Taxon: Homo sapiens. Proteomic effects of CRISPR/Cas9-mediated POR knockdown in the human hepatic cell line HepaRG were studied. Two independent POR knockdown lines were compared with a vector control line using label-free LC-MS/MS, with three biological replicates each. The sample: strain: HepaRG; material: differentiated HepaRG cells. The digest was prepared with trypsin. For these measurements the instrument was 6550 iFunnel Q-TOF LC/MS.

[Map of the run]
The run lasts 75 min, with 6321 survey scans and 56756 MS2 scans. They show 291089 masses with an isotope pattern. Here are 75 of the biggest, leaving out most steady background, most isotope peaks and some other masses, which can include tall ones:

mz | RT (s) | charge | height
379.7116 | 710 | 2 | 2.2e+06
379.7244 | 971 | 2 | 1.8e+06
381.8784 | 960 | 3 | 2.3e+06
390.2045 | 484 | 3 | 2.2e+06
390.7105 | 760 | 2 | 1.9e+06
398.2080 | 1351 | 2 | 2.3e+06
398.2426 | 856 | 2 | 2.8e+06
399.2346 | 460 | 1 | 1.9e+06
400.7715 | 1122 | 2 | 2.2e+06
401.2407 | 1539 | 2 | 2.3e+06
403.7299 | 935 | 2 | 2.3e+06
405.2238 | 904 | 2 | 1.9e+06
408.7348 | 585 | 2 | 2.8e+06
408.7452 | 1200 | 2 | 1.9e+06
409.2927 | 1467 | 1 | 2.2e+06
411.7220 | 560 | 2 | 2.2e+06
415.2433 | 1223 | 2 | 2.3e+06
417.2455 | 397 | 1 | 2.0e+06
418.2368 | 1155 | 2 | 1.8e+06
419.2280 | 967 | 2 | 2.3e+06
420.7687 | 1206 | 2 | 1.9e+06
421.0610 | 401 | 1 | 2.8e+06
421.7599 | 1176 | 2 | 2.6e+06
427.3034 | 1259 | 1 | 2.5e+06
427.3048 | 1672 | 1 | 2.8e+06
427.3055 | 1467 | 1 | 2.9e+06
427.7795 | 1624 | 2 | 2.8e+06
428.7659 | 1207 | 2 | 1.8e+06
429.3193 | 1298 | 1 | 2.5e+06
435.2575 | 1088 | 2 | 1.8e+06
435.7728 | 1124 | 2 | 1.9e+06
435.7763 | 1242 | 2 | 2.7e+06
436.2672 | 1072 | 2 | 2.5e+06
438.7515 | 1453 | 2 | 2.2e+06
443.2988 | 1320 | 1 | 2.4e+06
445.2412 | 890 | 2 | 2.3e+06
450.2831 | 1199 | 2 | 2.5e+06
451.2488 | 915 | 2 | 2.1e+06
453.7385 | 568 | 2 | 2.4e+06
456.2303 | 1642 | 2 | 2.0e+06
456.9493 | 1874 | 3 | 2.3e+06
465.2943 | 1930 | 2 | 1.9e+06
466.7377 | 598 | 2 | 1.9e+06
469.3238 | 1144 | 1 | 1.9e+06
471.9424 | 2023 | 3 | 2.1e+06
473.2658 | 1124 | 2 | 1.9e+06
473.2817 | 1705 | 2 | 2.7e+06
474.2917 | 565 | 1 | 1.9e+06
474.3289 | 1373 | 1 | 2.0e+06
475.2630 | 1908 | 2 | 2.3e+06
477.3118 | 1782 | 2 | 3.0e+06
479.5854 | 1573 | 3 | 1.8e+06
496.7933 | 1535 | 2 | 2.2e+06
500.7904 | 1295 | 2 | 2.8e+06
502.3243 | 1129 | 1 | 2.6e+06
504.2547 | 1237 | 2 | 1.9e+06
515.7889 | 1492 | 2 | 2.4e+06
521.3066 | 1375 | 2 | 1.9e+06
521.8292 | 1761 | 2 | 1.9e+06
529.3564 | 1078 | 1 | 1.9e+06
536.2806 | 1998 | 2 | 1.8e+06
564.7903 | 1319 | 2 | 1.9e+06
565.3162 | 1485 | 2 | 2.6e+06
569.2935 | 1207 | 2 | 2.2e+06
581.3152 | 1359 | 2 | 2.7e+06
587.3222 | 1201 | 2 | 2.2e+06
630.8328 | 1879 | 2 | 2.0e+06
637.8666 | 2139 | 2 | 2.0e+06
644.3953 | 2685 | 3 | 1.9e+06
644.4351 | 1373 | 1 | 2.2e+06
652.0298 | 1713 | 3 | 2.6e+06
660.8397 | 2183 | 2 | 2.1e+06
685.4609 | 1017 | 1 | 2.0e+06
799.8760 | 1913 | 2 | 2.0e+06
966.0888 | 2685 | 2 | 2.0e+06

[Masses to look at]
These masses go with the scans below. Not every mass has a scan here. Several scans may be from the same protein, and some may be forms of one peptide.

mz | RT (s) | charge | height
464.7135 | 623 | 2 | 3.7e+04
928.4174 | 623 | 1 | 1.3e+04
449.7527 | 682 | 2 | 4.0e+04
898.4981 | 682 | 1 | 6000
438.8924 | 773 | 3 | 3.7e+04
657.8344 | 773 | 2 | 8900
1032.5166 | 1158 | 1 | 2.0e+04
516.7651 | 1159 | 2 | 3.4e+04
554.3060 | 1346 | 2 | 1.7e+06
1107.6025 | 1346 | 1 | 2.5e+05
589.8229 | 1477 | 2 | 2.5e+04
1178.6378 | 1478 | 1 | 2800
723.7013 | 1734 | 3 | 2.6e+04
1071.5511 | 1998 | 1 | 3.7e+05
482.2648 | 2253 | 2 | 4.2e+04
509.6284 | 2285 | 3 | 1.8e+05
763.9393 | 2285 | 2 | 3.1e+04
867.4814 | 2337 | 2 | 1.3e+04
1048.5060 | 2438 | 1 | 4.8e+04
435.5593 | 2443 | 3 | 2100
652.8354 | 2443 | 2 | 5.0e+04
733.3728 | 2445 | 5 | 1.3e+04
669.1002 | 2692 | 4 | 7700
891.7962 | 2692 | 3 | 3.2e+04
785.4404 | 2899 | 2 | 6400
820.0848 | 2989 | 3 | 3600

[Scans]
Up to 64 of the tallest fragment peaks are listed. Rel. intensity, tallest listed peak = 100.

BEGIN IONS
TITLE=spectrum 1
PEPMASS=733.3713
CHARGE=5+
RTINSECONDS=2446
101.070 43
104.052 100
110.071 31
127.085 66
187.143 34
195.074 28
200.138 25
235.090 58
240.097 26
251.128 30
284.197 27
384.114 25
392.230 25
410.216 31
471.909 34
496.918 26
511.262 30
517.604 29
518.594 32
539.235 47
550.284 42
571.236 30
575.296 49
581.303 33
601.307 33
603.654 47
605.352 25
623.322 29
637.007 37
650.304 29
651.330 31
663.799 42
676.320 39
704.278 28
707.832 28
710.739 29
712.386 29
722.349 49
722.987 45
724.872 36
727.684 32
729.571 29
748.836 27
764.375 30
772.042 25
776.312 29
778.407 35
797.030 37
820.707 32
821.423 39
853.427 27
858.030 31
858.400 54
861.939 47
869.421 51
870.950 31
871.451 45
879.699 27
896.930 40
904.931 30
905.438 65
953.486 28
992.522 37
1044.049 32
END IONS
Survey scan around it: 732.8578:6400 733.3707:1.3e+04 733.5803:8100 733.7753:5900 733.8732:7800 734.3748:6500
Peptide: LGQ(deam)HVPTLHPTSEELTIAGMTFTTFDLGGHVQAR (0.40); alternatively LGQHVPTLHPTSEELTIAGMTFTTFDLGGHVQAR at M+1 (0.10)
The 1 Da shift has two readings: isotope or deamidation.
Protein: Small COPII coat GTPase SAR1B (SAR1B, Q9Y6B6), if the peptide is right
Annotated peaks, assuming the first: 104.052 [imm M], 905.438 [y(17)²⁺ isotope], 869.421 [y(16)²⁺], 871.451 [b(16)²⁺], 101.070 [imm Q], 550.284 [y(10)²⁺], 724.872 [y(13)²⁺], 581.303 [b(16)³⁺], 110.071 [imm H], 651.330 [y(12)²⁺], 904.931 [y(17)²⁺], 764.375 [b(14)²⁺]

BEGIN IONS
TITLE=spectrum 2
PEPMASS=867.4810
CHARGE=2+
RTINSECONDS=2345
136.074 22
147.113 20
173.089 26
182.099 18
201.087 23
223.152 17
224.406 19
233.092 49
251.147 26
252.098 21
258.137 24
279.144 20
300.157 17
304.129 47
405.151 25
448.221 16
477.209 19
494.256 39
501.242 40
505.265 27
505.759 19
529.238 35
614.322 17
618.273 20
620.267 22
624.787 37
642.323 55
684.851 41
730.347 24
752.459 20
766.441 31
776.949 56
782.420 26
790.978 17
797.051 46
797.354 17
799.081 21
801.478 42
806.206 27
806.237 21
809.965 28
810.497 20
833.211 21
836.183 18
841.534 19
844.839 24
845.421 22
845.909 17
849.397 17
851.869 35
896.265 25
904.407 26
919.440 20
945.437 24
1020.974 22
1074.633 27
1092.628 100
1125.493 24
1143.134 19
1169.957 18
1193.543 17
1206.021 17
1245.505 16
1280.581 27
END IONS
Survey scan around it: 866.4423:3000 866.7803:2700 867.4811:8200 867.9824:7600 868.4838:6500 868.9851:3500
Peptide: no reliable match

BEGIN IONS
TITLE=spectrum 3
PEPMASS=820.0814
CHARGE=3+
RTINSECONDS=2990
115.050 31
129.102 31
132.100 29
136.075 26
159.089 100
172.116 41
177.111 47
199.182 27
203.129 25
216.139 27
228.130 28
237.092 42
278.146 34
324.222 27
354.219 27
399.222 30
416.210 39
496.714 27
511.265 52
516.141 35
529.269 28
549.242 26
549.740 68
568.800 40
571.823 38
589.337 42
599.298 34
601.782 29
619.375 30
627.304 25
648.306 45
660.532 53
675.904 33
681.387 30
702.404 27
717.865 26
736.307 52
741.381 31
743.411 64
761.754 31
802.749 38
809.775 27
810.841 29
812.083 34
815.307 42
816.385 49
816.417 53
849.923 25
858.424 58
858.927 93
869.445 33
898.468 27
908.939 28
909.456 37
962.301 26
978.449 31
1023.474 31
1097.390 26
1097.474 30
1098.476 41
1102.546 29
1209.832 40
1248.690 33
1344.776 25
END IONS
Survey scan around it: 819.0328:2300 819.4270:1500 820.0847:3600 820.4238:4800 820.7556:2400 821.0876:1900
Peptide: AGWTIITPPTPIIPDDHPLWMS (0.80)
Protein: Glycine amidinotransferase, mitochondrial (GATM, P50440), if the peptide is right
Annotated peaks: 858.927 [y(15)²⁺ isotope], 743.411 [b(7)], 858.424 [y(15)²⁺], 511.265 [b(5)-H2O], 237.092 [y(2)], 1098.476 [y(9) isotope], 1248.690 [b(12)], 1097.474 [y(9)], 908.939 [y(16)²⁺], 529.269 [b(5)], 549.242 [y(9)²⁺]

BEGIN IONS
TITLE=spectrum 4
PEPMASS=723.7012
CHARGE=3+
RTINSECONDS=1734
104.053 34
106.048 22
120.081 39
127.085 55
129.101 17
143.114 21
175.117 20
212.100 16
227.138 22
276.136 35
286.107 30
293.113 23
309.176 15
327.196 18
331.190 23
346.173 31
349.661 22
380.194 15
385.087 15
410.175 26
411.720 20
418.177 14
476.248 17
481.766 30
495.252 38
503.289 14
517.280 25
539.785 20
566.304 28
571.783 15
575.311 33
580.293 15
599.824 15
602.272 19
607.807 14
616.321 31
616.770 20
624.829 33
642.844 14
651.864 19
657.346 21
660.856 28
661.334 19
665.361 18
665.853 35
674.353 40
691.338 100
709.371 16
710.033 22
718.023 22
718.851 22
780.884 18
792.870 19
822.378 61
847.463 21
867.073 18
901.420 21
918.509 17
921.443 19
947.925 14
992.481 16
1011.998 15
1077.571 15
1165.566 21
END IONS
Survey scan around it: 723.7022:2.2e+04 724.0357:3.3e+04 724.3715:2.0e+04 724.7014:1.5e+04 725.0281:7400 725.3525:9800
Peptide: none found

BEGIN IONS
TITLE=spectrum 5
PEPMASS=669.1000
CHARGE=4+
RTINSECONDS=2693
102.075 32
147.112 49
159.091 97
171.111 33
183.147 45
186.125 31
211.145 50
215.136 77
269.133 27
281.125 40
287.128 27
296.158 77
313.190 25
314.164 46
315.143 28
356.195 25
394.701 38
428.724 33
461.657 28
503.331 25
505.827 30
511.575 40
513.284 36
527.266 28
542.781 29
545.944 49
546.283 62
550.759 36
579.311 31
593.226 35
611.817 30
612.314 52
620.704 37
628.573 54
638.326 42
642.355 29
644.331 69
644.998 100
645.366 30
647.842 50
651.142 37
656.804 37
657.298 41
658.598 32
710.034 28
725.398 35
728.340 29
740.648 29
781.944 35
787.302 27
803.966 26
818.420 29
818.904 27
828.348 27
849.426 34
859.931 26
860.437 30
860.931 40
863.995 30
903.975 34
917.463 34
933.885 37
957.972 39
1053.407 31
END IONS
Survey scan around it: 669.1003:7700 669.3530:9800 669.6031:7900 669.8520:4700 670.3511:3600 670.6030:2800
Peptide: AGWTIITPPTPIIPDDHPLWMSSK (0.90)
Protein: Glycine amidinotransferase, mitochondrial (GATM, P50440)
Annotated peaks: 159.091 [imm W], 296.158 [internal-TPP], 644.331 [y(17)³⁺], 546.283 [y(14)³⁺ isotope], 147.112 [y(1)], 545.944 [y(14)³⁺], 860.931 [y(15)-NH3²⁺ isotope], 656.804 [y(11)²⁺], 550.759 [y(9)²⁺], 725.398 [b(7)-H2O], 917.463 [y(16)²⁺], 860.437 [y(15)-NH3²⁺], 818.420 [y(14)²⁺], 642.355 [b(6)], 315.143 [b(3)], 859.931 [y(15)-H2O²⁺]

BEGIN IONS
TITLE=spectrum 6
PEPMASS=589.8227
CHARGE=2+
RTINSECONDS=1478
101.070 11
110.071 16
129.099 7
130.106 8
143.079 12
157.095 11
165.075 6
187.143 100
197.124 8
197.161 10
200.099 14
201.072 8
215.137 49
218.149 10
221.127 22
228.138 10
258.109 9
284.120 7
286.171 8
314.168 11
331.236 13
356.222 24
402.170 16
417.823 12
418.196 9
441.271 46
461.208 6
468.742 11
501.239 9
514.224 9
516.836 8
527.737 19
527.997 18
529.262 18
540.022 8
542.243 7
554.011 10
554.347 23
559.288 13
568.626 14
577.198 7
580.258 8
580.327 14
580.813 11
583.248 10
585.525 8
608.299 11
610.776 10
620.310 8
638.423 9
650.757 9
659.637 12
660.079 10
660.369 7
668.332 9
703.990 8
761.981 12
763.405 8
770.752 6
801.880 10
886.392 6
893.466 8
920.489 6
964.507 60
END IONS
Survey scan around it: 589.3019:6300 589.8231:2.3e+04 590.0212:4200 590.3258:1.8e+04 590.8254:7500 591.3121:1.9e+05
Peptide: TIAQDYGVLKA (0.98)
Protein: Peroxiredoxin-1 (PRDX1, Q06830)
Annotated peaks: 187.143 [a(2)], 964.507 [y(9)], 215.137 [b(2)], 529.262 [b(5)], 331.236 [y(3)], 580.813 [parent-H2O²⁺], 101.070 [imm Q], 218.149 [y(2)], 286.171 [b(3)], 893.466 [y(8)]

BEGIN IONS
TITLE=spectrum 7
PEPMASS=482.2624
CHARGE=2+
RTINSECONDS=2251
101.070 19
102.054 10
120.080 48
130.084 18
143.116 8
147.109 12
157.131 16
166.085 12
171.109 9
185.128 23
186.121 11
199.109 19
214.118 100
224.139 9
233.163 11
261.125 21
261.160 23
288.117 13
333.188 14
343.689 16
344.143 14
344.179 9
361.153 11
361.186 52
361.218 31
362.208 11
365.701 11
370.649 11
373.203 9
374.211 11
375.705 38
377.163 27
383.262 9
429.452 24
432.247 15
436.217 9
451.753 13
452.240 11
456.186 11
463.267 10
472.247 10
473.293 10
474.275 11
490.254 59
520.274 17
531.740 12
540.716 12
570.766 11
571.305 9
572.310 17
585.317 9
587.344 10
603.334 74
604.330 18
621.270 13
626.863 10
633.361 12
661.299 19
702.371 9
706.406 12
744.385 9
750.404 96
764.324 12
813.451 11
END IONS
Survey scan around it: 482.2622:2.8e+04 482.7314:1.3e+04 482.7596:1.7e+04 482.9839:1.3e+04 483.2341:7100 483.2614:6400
Peptide: (carb)-GLFIIDDK (0.90)
Protein: Peroxiredoxin-1 (PRDX1, Q06830) (or a close relative)
Annotated peaks: 214.118 [b(2)], 750.404 [y(6)], 603.334 [y(5)], 490.254 [y(4)], 361.186 [b(3)], 120.080 [imm F], 375.705 [y(6)²⁺], 377.163 [y(3)], 261.160 [internal-LF], 130.084 [y(1)-NH3], 432.247 [y(7)²⁺], 344.143 [internal-IDD], 333.188 [a(3)], 233.163 [internal-LF-CO], 186.121 [a(2)], 474.275 [b(4)], 587.344 [b(5)], 472.247 [y(4)-H2O], 585.317 [y(5)-H2O], 702.371 [b(6)]

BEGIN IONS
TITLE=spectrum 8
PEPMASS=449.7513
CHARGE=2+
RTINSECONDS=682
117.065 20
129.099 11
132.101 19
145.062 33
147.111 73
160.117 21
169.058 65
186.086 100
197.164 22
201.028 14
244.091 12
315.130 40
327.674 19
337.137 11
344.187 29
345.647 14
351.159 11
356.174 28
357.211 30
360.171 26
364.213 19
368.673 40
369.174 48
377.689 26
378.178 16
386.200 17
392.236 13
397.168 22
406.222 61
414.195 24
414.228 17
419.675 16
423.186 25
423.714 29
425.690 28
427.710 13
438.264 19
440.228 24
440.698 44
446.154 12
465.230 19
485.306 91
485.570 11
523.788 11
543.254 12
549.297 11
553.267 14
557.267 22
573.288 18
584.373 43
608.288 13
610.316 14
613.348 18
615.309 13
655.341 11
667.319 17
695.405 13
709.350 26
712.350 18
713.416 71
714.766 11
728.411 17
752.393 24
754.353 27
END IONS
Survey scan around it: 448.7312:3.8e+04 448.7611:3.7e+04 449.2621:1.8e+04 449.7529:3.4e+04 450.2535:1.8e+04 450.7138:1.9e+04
Peptide: ANEVPIQK (0.95)
Protein: Glycine amidinotransferase, mitochondrial (GATM, P50440)
Annotated peaks: 186.086 [b(2)], 485.306 [y(4)], 147.111 [y(1)], 713.416 [y(6)], 169.058 [b(2)-NH3], 584.373 [y(5)], 315.130 [b(3)], 357.211 [y(6)²⁺], 414.195 [b(4)], 752.393 [b(7)], 397.168 [b(4)-NH3], 414.228 [y(7)²⁺], 386.200 [a(4)], 695.405 [y(6)-H2O]

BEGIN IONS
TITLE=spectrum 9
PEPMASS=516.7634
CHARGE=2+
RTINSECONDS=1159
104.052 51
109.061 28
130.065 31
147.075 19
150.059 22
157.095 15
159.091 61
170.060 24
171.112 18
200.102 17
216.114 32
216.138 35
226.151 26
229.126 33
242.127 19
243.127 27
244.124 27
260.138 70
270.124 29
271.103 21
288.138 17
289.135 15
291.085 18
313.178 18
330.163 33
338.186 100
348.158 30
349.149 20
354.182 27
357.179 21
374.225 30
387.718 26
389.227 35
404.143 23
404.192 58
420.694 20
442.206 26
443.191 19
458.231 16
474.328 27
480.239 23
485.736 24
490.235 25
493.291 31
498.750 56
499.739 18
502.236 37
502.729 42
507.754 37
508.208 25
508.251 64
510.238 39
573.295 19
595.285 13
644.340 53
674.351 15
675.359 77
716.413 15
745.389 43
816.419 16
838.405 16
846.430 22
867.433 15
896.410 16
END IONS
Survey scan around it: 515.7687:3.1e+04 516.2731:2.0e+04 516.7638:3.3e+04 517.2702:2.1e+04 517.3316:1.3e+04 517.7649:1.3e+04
Peptide: WTTAPKPTM (0.99)
Protein: Glycine amidinotransferase, mitochondrial (GATM, P50440)
Annotated peaks: 260.138 [a(2)], 508.251 [parent-NH3²⁺], 159.091 [imm W], 644.340 [y(6)], 104.052 [imm M], 745.389 [y(7)], 507.754 [parent-H2O²⁺], 348.158 [y(3)], 270.124 [b(2)-H2O], 442.206 [b(4)-H2O], 150.059 [y(1)], 846.430 [y(8)], 573.295 [y(5)], 288.138 [b(2)]

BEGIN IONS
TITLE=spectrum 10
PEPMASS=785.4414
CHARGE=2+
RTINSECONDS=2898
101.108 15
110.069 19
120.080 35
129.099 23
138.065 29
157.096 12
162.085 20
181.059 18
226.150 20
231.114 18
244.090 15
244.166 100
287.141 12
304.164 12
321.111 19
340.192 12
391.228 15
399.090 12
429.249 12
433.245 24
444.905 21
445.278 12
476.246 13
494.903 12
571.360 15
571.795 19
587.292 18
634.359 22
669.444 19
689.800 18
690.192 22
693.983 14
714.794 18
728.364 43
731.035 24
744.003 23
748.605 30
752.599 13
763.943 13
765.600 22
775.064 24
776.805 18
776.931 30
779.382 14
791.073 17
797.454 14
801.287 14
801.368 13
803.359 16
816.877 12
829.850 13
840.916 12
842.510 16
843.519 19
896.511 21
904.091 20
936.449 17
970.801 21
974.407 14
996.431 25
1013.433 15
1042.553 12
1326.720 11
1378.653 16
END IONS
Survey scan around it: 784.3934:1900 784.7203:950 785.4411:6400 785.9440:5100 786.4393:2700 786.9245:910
Peptide: (carb)-LFSSHLPIQLFPK (0.40)
Protein: Sulfotransferase 2A1 (SULT2A1, Q06520), if the peptide is right
Annotated peaks: 244.166 [y(2)], 728.364 [b(6)], 120.080 [imm F], 776.931 [parent-NH3²⁺], 110.069 [imm H], 842.510 [y(7)], 391.228 [y(3)], 101.108 [imm K], 157.096 [b(1)], 304.164 [b(2)], 1326.720 [b(11)]

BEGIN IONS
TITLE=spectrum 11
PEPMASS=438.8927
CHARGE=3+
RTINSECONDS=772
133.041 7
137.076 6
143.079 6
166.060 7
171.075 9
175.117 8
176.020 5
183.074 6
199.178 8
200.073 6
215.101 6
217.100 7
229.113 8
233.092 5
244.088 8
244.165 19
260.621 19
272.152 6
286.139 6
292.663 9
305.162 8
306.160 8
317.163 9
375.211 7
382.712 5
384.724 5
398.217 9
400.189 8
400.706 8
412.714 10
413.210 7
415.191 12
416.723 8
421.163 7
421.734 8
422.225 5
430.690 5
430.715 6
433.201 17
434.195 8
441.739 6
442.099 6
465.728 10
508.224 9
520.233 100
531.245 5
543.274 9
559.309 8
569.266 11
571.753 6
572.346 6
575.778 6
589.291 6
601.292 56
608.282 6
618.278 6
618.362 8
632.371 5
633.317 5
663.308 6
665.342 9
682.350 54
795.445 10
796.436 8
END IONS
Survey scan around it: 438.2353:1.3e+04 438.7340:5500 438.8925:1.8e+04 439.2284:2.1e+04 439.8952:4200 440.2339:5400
Peptide: IDRPEAISEER (0.99)
Protein: Small COPII coat GTPase SAR1B (SAR1B, Q9Y6B6)
Annotated peaks: 520.233 [y(4)], 601.292 [y(10)²⁺], 682.350 [b(6)], 260.621 [y(4)²⁺], 433.201 [y(3)], 415.191 [y(3)-H2O], 465.728 [y(8)²⁺], 398.217 [b(7)²⁺], 317.163 [y(5)²⁺], 175.117 [y(1)], 306.160 [b(5)²⁺], 441.739 [b(8)²⁺], 633.317 [y(5)]

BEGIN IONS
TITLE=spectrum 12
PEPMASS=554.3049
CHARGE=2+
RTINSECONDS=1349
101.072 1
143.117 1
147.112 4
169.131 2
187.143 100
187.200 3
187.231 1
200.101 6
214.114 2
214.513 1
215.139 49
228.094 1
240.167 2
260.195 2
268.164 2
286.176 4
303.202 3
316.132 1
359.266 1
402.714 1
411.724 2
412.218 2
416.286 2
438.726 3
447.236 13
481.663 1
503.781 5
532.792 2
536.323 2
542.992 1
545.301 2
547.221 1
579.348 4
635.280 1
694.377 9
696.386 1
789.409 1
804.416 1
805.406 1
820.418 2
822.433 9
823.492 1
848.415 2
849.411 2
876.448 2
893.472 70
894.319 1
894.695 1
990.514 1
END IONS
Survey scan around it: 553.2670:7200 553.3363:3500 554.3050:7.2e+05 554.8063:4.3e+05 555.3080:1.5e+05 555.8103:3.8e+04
Against scan 6, this peptide measures about 71.04 Da lighter. Shared peaks include scan 6's b(2) and b(3). Shifted by that mass: scan 6's y(2) to 147.112 (y(1) here), y(3) to 260.195 (y(2) here), y(8) to 822.433 (y(7) here), y(9) to 893.472 (y(8) here).
Peptide: TIAQDYGVLK (0.99)
Protein: Peroxiredoxin-1 (PRDX1, Q06830)
Annotated peaks: 187.143 [a(2)], 893.472 [y(8)], 215.139 [b(2)], 447.236 [y(8)²⁺], 694.377 [y(6)], 822.433 [y(7)], 200.101 [internal-AQ], 503.781 [y(9)²⁺], 579.348 [y(5)], 147.112 [y(1)], 286.176 [b(3)], 438.726 [y(8)-NH3²⁺], 545.301 [parent-H2O²⁺], 416.286 [y(4)], 260.195 [y(2)], 268.164 [b(3)-H2O], 820.418 [a(8)], 876.448 [y(8)-NH3], 411.724 [y(7)²⁺], 848.415 [b(8)], 402.714 [y(7)-H2O²⁺], 359.266 [y(3)], 804.416 [y(7)-H2O], 805.406 [y(7)-NH3]

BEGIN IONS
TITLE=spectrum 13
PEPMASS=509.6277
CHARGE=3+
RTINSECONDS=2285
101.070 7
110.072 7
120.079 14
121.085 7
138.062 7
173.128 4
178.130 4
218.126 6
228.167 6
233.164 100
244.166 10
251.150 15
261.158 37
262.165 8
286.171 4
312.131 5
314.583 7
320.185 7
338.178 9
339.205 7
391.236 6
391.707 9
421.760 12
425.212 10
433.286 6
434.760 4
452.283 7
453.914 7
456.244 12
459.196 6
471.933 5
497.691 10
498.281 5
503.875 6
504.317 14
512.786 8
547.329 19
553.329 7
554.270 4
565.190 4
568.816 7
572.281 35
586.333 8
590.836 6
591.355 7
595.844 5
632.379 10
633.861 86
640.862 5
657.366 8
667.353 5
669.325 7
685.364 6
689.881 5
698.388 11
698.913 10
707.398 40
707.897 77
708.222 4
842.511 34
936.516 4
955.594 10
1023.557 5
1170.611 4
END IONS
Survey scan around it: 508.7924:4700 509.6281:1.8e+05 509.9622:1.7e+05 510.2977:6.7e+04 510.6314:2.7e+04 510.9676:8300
Peptide: LFSSHLPIQLFPK (0.99)
Protein: Sulfotransferase 2A1 (SULT2A1, Q06520)
Annotated peaks: 233.164 [a(2)], 633.861 [y(11)²⁺], 707.398 [y(12)²⁺], 261.158 [b(2)], 572.281 [b(5)], 842.511 [y(7)], 251.150 [internal-HL], 120.079 [imm F], 504.317 [y(4)], 421.760 [y(7)²⁺], 698.388 [y(12)-H2O²⁺], 632.379 [y(5)], 244.166 [y(2)], 955.594 [y(8)], 425.212 [internal-SSHL], 391.707 [b(7)²⁺], 657.366 [a(6)], 452.283 [internal-LPIQ], 101.070 [imm Q], 110.072 [imm H], 685.364 [b(6)], 391.236 [y(3)], 459.196 [internal-FSSH], 312.131 [internal-SSH], 471.933 [y(12)³⁺], 667.353 [b(6)-H2O], 1023.557 [b(9)], 554.270 [b(5)-H2O]

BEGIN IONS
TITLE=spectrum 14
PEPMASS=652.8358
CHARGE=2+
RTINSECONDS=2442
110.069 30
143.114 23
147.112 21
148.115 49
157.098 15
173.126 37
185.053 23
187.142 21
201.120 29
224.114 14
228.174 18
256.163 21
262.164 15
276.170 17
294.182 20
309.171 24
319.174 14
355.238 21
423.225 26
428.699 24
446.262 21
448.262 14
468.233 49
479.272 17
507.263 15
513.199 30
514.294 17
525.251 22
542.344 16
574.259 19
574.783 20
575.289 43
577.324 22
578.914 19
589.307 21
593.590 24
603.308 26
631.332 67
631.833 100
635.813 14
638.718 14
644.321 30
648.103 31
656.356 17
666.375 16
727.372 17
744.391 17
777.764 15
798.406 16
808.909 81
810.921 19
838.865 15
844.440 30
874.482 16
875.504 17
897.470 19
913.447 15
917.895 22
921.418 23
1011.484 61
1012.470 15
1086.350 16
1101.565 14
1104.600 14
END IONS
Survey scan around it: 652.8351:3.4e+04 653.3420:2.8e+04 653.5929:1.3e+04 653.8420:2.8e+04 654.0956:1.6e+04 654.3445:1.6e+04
Peptide: (carb)-LVNHFVEEFK (0.85)
Protein: Heat shock 70 kDa protein 1A (HSPA1A, P0DMV8)
Annotated peaks: 1011.484 [b(8)], 468.233 [y(7)²⁺], 644.321 [parent-NH3²⁺], 110.069 [imm H], 423.225 [y(3)], 525.251 [y(8)²⁺], 147.112 [y(1)], 256.163 [b(2)], 574.783 [y(9)²⁺], 294.182 [y(2)], 228.174 [a(2)], 276.170 [y(2)-H2O], 479.272 [a(4)], 798.406 [y(6)], 157.098 [b(1)], 507.263 [b(4)]

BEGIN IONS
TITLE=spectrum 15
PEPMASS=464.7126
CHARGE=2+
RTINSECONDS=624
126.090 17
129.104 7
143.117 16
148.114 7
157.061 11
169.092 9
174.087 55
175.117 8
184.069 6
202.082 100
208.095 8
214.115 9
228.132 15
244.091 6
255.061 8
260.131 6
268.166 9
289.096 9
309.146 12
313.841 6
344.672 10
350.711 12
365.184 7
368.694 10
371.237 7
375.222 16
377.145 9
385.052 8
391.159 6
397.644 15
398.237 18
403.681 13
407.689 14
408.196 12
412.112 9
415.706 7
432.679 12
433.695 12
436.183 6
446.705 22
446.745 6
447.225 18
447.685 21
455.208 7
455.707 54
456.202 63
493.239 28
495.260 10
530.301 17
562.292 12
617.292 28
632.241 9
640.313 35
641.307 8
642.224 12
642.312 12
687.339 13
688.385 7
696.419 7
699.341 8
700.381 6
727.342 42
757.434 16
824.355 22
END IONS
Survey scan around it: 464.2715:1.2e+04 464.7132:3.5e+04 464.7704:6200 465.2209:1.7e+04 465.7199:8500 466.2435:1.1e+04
Peptide: NSSFQSMK (0.99)
Protein: Sulfotransferase 2A1 (SULT2A1, Q06520)
Annotated peaks: 202.082 [b(2)], 456.202 [parent-NH3²⁺], 174.087 [a(2)], 455.707 [parent-H2O²⁺], 727.342 [y(6)], 640.313 [y(5)], 493.239 [y(4)], 407.689 [y(7)²⁺], 365.184 [y(3)], 184.069 [b(2)-H2O], 436.183 [b(4)]

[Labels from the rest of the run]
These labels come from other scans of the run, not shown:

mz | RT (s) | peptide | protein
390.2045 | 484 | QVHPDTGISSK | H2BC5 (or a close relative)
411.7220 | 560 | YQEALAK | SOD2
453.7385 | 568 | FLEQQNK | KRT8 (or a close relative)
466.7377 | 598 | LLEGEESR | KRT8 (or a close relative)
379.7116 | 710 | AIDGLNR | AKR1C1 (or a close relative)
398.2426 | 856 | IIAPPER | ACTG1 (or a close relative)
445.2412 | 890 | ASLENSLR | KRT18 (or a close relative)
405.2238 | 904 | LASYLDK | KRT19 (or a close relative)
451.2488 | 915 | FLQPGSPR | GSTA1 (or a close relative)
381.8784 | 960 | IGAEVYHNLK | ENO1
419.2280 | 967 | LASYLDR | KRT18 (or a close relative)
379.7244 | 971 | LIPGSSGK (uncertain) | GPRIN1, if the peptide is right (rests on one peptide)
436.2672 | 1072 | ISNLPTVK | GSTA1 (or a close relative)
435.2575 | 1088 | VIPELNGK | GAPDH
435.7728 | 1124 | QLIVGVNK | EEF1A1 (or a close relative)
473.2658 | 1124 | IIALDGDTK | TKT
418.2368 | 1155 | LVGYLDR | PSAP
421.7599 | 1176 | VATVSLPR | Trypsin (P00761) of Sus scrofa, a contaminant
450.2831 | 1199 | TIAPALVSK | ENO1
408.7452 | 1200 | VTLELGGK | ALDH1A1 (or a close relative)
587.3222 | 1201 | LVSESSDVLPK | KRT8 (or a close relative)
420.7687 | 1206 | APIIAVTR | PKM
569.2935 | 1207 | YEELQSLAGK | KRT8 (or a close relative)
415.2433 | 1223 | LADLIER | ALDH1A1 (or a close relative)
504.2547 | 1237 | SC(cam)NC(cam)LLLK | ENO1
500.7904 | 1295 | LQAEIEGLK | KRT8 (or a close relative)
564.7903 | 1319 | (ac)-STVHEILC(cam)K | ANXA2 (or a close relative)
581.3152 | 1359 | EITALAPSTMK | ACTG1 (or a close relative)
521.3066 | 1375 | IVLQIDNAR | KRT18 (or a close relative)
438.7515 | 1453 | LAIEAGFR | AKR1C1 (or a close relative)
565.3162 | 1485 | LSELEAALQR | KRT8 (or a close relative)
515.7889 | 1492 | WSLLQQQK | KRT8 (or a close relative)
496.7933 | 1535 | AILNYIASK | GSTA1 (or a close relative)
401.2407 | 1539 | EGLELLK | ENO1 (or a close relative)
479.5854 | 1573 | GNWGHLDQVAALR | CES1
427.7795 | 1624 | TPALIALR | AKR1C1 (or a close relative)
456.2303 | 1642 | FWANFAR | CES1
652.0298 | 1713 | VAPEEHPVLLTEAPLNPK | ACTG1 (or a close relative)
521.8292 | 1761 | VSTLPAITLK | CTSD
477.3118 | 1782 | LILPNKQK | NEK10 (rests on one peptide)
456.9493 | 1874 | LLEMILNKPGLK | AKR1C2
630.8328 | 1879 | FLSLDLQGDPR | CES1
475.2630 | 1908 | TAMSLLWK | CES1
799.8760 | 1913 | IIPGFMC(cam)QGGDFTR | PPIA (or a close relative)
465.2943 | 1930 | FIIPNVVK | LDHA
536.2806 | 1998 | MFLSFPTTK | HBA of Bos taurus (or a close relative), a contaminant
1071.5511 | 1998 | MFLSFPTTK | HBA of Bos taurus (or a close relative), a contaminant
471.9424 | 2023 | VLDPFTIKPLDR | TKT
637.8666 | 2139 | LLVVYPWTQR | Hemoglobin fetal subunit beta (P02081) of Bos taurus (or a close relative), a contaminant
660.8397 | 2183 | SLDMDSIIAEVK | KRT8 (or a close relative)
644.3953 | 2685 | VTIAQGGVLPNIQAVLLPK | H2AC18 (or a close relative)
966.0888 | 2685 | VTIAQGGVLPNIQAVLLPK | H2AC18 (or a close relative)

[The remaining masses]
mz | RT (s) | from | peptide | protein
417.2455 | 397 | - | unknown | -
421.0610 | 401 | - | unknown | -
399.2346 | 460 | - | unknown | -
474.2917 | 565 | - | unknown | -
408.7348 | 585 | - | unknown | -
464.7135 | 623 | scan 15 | NSSFQSMK | SULT2A1
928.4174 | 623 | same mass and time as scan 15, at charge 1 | NSSFQSMK | SULT2A1
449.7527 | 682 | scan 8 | ANEVPIQK | GATM
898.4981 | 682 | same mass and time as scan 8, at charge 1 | ANEVPIQK | GATM
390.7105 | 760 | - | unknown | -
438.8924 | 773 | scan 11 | IDRPEAISEER | SAR1B
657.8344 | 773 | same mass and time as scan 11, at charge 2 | IDRPEAISEER | SAR1B
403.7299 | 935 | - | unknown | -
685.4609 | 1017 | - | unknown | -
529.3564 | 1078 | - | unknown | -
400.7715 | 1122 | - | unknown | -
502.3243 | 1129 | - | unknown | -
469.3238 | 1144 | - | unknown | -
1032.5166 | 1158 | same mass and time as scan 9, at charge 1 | WTTAPKPTM | GATM
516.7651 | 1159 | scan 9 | WTTAPKPTM | GATM
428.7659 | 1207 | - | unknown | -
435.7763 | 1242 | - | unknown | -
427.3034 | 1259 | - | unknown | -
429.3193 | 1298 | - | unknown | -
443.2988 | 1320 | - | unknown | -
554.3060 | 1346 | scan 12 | TIAQDYGVLK | PRDX1
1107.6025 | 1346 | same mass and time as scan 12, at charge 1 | TIAQDYGVLK | PRDX1
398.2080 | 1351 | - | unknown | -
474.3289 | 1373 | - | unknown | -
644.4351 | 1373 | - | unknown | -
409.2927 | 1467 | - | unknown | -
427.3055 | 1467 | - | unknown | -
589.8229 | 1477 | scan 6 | TIAQDYGVLKA | PRDX1
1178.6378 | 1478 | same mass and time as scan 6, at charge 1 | TIAQDYGVLKA | PRDX1
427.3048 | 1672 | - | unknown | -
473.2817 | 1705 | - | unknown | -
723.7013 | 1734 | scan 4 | unknown | -
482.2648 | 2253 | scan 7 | (carb)-GLFIIDDK | PRDX1 (or a close relative)
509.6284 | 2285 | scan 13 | LFSSHLPIQLFPK | SULT2A1
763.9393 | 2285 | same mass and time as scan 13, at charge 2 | LFSSHLPIQLFPK | SULT2A1
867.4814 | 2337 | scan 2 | unknown | -
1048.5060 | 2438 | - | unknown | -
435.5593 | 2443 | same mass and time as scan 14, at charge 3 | (carb)-LVNHFVEEFK | HSPA1A
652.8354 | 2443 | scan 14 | (carb)-LVNHFVEEFK | HSPA1A
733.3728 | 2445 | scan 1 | LGQ(deam)HVPTLHPTSEELTIAGMTFTTFDLGGHVQAR (only a guess) | SAR1B, if the peptide is right
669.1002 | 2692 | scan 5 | AGWTIITPPTPIIPDDHPLWMSSK | GATM
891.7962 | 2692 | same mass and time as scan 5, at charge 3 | AGWTIITPPTPIIPDDHPLWMSSK | GATM
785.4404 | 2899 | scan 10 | (carb)-LFSSHLPIQLFPK (only a guess) | SULT2A1, if the peptide is right
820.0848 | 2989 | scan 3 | AGWTIITPPTPIIPDDHPLWMS (uncertain) | GATM, if the peptide is right

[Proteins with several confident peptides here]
- Scans 5, 8 and 9: 3 peptides of Glycine amidinotransferase, mitochondrial (GATM, P50440). These scans cover residues 210-218, 333-356 and 374-381 of its 423 residues. Scan 3 may belong here too.
- Scans 6, 7 and 12: 3 peptides of Peroxiredoxin-1 (PRDX1, Q06830). These scans cover residues 111-121 and 129-136 of its 199 residues. 1 of the peptides could also come from a close relative.
- Scans 13 and 15: 2 peptides of Sulfotransferase 2A1 (SULT2A1, Q06520). These scans cover residues 95-107 and 217-224 of its 285 residues. Scan 10 may belong here too.